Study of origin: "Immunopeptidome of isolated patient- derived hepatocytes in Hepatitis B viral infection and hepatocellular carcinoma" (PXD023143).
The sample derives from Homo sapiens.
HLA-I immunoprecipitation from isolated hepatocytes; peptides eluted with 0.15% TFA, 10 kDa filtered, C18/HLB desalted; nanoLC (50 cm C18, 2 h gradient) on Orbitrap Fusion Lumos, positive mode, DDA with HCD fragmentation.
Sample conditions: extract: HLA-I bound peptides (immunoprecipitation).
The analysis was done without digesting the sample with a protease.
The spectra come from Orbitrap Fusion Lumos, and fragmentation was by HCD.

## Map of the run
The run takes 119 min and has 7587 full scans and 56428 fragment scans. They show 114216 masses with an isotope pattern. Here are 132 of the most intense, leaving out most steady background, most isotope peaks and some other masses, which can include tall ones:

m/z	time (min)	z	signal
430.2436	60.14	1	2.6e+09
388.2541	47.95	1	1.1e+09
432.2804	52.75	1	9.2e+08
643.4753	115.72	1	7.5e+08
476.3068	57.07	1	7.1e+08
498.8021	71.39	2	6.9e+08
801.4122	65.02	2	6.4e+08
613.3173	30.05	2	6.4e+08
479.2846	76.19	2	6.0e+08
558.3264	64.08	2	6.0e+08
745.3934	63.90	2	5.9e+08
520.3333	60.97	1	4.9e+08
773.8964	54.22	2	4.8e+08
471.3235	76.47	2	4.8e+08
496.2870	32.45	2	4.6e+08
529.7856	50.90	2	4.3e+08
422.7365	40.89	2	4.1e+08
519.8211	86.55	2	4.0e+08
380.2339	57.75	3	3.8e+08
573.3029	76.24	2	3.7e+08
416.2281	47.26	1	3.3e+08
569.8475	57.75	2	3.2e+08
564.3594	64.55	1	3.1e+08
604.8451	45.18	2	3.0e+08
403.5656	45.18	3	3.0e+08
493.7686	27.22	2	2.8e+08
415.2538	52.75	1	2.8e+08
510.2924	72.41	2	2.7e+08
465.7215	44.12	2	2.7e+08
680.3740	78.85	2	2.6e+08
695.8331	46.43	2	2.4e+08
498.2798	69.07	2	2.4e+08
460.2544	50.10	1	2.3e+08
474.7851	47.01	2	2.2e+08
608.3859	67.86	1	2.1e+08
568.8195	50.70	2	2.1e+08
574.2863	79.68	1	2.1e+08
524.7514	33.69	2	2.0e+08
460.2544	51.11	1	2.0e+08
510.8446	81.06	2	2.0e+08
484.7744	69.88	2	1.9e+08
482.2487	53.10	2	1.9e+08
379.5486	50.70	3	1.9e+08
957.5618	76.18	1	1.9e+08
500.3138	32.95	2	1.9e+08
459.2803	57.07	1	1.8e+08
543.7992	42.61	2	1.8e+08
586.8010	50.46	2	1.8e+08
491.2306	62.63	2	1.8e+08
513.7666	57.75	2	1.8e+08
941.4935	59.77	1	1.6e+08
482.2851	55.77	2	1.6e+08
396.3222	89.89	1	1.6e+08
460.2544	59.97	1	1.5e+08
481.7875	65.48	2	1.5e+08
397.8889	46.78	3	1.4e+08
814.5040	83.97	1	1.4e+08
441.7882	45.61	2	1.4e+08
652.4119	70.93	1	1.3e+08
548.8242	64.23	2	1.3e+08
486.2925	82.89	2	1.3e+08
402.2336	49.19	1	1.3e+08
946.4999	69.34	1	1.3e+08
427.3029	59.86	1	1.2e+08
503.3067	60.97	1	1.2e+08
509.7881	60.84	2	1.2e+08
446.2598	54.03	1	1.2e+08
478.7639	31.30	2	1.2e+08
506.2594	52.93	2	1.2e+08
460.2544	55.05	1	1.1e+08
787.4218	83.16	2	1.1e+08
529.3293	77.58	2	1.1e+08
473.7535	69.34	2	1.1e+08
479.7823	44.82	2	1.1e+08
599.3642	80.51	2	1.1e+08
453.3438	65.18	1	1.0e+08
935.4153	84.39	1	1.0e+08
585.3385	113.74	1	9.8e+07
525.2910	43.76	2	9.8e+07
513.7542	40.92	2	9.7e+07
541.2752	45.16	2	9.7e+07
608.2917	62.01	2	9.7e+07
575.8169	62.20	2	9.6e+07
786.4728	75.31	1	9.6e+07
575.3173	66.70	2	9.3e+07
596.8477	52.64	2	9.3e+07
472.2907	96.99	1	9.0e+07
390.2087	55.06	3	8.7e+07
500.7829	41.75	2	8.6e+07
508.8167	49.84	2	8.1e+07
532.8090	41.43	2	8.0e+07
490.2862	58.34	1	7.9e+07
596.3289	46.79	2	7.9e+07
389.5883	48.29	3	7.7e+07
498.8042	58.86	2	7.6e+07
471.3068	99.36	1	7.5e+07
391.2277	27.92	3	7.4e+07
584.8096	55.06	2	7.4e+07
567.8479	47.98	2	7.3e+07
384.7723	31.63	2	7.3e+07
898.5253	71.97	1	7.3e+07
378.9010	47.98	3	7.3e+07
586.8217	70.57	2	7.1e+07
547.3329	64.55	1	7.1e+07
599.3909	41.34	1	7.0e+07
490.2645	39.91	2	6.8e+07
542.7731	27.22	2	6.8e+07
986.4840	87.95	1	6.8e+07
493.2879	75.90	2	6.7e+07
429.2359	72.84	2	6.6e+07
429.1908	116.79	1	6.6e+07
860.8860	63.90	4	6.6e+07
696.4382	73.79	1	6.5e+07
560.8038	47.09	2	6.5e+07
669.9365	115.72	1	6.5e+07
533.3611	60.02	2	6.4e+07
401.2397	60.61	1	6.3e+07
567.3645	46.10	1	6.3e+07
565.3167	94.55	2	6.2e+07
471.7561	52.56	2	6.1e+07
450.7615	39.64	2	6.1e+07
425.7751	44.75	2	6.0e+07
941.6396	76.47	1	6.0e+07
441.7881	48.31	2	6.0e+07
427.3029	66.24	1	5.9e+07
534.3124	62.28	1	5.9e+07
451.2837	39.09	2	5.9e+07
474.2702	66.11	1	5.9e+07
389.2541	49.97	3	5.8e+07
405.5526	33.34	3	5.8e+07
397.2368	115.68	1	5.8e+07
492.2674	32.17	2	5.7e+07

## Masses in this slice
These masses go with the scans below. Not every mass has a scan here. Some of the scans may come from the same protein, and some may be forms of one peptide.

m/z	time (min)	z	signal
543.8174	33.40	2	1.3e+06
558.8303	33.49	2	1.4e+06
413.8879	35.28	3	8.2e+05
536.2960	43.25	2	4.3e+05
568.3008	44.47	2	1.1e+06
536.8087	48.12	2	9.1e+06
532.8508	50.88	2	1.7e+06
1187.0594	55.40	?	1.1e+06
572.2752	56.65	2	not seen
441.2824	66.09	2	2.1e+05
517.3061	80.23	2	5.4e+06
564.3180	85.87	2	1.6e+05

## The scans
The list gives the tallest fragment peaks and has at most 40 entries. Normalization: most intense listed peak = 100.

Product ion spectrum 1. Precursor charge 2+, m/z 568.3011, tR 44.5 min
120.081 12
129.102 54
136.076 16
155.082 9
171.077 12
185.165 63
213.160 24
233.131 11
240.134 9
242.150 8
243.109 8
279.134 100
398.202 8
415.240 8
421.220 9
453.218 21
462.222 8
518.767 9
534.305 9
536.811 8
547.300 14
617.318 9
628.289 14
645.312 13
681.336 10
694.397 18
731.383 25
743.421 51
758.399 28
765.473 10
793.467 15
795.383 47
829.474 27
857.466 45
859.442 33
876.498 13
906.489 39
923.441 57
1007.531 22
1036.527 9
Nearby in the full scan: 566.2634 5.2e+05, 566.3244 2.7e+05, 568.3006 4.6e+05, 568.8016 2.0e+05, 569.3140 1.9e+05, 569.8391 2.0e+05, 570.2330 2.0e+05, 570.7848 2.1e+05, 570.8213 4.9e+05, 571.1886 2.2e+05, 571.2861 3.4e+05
Match: VLQNM[Oxidation]RVPY - 0.99
Source protein: Tryptophan 2,3-dioxygenase (TDO2, P48775)
Annotated peaks: Y immonium (136.076); a2 (185.165); b2 (213.160); LQ internal (242.150); QN internal (243.109); y2 (279.134); y7 2+ (462.222); y8 2+ (518.767); y4 (534.305); y5 (681.336); b6-CH4SO (694.397); y6-CH4SO (731.383); b6 (758.399); b7-CH4SO (793.467); y6 (795.383); a7 (829.474); b7 (857.466); y7-CH4SO (859.442); y7 (923.441); y8 (1036.527)

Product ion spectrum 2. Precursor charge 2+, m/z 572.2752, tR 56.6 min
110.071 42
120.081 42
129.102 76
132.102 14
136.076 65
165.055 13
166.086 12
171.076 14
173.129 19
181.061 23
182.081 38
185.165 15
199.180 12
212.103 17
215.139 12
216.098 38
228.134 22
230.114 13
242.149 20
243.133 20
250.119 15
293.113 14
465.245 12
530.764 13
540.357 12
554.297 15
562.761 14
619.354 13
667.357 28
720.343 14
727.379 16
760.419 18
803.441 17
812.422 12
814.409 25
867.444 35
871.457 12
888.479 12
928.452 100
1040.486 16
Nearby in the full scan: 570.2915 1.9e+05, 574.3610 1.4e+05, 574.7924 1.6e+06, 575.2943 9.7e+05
Match: SQNSFRIEY - 0.99
Source protein: Fumarate hydratase, mitochondrial (FH, P07954)
Annotated peaks: F immonium (120.081); Y immonium (136.076); y1 (182.081); b2 (216.098); y2-H2O (293.113); b6 (720.343); y5 (727.379); y6 (814.409); y7 (928.452)

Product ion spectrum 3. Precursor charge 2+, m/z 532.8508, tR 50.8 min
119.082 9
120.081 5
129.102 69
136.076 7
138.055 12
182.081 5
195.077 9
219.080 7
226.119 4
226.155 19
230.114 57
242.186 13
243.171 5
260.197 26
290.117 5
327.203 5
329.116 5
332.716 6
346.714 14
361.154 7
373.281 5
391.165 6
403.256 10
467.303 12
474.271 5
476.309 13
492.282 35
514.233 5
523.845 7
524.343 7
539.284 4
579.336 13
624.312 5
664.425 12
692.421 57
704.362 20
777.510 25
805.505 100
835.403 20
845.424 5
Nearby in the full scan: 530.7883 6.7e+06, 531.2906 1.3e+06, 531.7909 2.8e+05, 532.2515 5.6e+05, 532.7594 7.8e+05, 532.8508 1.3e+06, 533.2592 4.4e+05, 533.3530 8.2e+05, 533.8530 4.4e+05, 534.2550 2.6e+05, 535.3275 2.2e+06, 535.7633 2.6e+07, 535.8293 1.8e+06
Match: HRVSVILKL - 0.99
Source protein: Tryptophan 2,3-dioxygenase (TDO2, P48775)
Annotated peaks: y2-H2O (242.186); y2-NH3 (243.171); y2 (260.197); b6 2+ (346.714); y3 (373.281); b7 2+ (403.256); b8 2+ (467.303); prec-H2O 2+ (523.845); prec-NH3 2+ (524.343); b5 (579.336); a6 (664.425); b6 (692.421); a7 (777.510); b7 (805.505)
Further peaks fit a co-eluting peptide: TQMPDPKTF [z=2] - b2 (230.114); b3 (361.154); y4 (492.282); y6 (704.362); y7 (835.403)

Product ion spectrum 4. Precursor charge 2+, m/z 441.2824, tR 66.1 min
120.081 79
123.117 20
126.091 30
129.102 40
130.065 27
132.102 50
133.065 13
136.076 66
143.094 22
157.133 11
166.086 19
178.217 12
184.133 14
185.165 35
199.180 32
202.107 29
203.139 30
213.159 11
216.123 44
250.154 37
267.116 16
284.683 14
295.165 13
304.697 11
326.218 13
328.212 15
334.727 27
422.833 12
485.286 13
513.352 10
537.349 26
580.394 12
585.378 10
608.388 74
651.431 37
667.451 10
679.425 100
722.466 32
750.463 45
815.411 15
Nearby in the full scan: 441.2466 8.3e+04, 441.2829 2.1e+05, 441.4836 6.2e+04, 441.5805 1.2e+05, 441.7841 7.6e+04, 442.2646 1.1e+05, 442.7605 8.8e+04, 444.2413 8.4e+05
Match: LVRAPAAAL - 0.55 or RLGPLAAAL - 0.20 or anything else - 0.25
Another sequence also explains some of the peaks.
Source protein: Fumarate hydratase, mitochondrial (FH, P07954), if the peptide is right
Annotated peaks (best match): y1 (132.102); a2 (185.165); y2 (203.139); b2 (213.159); b6 2+ (304.697); b5 (537.349); a6 (580.394); b6 (608.388); a7 (651.431); b7 (679.425); a8 (722.466); b8 (750.463)

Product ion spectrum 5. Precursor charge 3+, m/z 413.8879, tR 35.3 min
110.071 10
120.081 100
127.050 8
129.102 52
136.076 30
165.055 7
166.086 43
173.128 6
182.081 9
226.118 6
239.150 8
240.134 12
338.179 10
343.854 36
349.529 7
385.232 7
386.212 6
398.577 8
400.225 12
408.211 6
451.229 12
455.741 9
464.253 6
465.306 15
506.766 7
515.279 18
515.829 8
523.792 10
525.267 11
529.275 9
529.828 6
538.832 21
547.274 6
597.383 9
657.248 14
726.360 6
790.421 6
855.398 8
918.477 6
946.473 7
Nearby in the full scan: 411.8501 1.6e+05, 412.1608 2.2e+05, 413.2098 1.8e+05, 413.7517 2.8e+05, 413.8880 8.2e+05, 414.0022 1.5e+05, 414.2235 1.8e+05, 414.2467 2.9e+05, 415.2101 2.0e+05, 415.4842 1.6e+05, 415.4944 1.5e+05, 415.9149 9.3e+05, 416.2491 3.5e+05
Match: KQKEERQFF - 0.99
Source protein: Optineurin (OPTN, Q96CV9)
Annotated peaks: b2-H2O 2+ (120.081); y1 (166.086); b2-H2O (239.150); b2-NH3 (240.134); b6 2+ (400.225); prec-NH3 3+ (408.211); b7-NH3 2+ (455.741); b7 2+ (464.253); b8-NH3 2+ (529.275); y8-H2O 2+ (547.274); y5 (726.360); y6 (855.398)

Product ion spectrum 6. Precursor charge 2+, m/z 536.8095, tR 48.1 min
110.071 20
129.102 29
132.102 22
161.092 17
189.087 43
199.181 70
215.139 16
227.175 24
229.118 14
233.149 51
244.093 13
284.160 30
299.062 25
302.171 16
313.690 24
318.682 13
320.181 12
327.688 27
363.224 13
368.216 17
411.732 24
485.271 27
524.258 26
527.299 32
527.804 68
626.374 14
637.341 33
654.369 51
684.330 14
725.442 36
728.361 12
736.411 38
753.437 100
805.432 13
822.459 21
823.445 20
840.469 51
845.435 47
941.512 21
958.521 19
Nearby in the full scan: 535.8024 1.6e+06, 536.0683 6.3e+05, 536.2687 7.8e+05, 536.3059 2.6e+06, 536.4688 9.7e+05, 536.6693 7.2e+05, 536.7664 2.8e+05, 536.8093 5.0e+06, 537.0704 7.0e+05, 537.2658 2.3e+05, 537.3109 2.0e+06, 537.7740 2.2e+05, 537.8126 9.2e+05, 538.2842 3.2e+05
Match: QQRQLVSTL - 0.99
Source protein: Myosin-14 (MYH14, Q7Z406)
Annotated peaks: y1 (132.102); ST-CO internal (161.092); ST internal (189.087); y2-H2O (215.139); y2 (233.149); y3-H2O (302.171); b5-H2O 2+ (318.682); y3 (320.181); b5 2+ (327.688); b6-H2O 2+ (368.216); b7-H2O 2+ (411.732); b4-NH3 (524.258); prec-H2O 2+ (527.804); a5 (626.374); b5-NH3 (637.341); b5 (654.369); a6 (725.442); b6-NH3 (736.411); b6 (753.437); b7-H2O (822.459); b7-NH3 (823.445); b7 (840.469); b8 (941.512)

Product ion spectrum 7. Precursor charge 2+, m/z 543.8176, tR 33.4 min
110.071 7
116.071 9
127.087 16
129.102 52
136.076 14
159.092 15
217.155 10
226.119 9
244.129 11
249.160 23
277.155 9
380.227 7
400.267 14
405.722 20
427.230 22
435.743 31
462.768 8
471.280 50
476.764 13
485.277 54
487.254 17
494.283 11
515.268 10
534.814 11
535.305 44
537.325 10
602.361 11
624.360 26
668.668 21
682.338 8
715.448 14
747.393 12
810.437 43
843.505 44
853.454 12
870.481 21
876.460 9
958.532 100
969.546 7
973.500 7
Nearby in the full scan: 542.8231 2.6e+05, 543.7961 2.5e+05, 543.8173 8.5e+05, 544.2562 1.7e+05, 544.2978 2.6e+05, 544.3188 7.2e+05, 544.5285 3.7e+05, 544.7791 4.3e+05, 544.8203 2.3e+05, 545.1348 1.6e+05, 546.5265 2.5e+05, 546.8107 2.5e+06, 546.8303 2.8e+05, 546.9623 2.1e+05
Match: KDQLRTQVV - 0.99
Source protein: Optineurin (OPTN, Q96CV9)
Annotated peaks: y2 (217.155); b2-H2O (226.119); b2 (244.129); b7-NH3 2+ (427.230); b7 2+ (435.743); b8-NH3 2+ (476.764); b4 (485.277); prec-H2O 2+ (534.814); prec-NH3 2+ (535.305); y5 (602.361); y6 (715.448); y7 (843.505); b7-NH3 (853.454); b7 (870.481); y8 (958.532); b8 (969.546)

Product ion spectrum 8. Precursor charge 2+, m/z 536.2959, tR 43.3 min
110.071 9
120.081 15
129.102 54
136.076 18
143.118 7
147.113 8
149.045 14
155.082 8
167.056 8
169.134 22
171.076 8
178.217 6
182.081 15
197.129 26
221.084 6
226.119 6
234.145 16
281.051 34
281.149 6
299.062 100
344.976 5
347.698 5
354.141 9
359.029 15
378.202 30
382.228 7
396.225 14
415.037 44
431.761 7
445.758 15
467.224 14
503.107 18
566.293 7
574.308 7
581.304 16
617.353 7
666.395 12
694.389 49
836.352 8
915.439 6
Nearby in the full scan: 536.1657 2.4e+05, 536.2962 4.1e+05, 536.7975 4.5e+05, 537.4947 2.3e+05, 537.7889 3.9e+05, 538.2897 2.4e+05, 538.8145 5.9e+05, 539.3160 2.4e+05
Match: KVSEHIPVY - 0.99
Source protein: Selenoprotein P (SELENOP, P49908)
Annotated peaks: H immonium (110.071); Y immonium (136.076); y1 (182.081); y2 (281.149); b6 2+ (347.698); SEH internal (354.141); y3 (378.202); b7 2+ (396.225); b8 2+ (445.758); SEHI internal (467.224); b5 (581.304); a6 (666.395); b6 (694.389)

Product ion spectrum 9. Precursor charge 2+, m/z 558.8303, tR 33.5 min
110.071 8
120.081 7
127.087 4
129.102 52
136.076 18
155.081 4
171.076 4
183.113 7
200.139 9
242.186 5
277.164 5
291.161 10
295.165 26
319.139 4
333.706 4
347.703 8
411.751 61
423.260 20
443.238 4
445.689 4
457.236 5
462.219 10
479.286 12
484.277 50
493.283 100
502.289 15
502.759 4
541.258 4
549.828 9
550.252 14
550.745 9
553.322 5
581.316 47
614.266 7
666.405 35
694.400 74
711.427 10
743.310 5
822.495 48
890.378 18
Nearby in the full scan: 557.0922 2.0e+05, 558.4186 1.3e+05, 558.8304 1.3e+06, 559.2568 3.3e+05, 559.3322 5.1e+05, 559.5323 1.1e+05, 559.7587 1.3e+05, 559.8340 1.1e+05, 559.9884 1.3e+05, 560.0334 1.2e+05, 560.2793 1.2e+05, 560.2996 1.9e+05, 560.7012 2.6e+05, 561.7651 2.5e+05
Match: IRSSHIKYI - 0.98
Source protein: Acyl-protein thioesterase 1 (LYPLA1, O75608)
Annotated peaks: H immonium (110.071); Y immonium (136.076); IK internal (242.186); b5 2+ (291.161); y2 (295.165); b6 2+ (347.703); b7 2+ (411.751); y3 (423.260); b8-H2O 2+ (484.277); b8 2+ (493.283); y8 2+ (502.289); prec-H2O 2+ (549.828); a5 (553.322); b5 (581.316); a6 (666.405); b6 (694.400); b7 (822.495)

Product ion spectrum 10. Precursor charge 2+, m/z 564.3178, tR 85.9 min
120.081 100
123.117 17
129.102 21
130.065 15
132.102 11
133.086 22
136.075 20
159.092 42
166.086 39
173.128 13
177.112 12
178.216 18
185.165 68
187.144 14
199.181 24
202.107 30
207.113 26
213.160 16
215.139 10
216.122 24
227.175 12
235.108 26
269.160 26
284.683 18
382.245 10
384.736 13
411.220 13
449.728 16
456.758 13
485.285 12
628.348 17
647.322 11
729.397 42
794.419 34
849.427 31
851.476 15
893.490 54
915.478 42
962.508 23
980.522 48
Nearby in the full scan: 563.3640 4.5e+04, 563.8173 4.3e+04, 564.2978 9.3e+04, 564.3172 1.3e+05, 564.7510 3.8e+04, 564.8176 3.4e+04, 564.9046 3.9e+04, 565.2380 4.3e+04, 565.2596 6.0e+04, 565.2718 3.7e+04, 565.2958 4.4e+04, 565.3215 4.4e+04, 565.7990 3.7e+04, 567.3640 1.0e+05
Match: VLWTM[Oxidation]VIHI - 0.99
Source protein: V-type proton ATPase 116 kDa subunit a 1 (ATP6V0A1, Q93050)
Annotated peaks: y1 (132.102); W immonium (159.092); a2 (185.165); b2 (213.160); y2 (269.160); y3 (382.245); y5 (628.348); b5 (647.322); y6 (729.397); y7-CH4SO (851.476); y7 (915.478)

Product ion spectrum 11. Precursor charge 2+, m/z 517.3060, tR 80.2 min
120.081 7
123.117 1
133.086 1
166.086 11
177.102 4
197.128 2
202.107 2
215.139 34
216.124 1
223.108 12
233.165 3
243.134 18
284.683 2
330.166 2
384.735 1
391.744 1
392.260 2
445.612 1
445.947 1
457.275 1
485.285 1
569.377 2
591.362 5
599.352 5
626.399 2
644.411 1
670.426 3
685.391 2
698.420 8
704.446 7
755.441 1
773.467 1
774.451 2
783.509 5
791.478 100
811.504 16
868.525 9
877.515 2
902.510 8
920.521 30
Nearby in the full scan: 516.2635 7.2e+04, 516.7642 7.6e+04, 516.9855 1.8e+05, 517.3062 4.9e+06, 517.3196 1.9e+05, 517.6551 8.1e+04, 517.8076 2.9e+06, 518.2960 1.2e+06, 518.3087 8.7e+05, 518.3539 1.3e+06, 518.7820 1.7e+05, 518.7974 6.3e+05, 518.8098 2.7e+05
Match: LESLRVLGF - 0.99
Source protein: Myosin-14 (MYH14, Q7Z406)
Annotated peaks: F immonium (120.081); y1 (166.086); a2 (215.139); y2 (223.108); b2 (243.134); b3 (330.166); y5 (591.362); b5 (599.352); a6 (670.426); b6 (698.420); y6 (704.446); y7-H2O (773.467); y7-NH3 (774.451); a7 (783.509); y7 (791.478); b7 (811.504); b8 (868.525); y8-H2O (902.510); y8 (920.521)

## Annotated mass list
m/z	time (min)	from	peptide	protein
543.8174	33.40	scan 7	KDQLRTQVV	OPTN
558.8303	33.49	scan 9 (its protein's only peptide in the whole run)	IRSSHIKYI	LYPLA1 (rests on one peptide)
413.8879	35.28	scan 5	KQKEERQFF	OPTN
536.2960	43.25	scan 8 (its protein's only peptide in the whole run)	KVSEHIPVY	SELENOP (rests on one peptide)
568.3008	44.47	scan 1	VLQNM[Oxidation]RVPY	TDO2
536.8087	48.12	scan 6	QQRQLVSTL	MYH14
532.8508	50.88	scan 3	HRVSVILKL	TDO2
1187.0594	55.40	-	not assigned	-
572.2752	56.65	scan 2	SQNSFRIEY	FH
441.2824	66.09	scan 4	LVRAPAAAL (uncertain)	FH, if the peptide is right
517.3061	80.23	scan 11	LESLRVLGF	MYH14
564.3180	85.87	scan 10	VLWTM[Oxidation]VIHI	ATP6V0A1

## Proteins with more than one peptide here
- Scans 1 and 3: 2 peptides of Tryptophan 2,3-dioxygenase (TDO2, P48775). These scans cover residues 116-124 and 167-175 of its 406 residues.
- Scans 5 and 7: 2 peptides of Optineurin (OPTN, Q96CV9). These scans cover residues 78-86 and 140-148 of its 577 residues.
- Scans 6 and 11: 2 peptides of Myosin-14 (MYH14, Q7Z406). These scans cover residues 349-357 and 1455-1463 of its 1995 residues.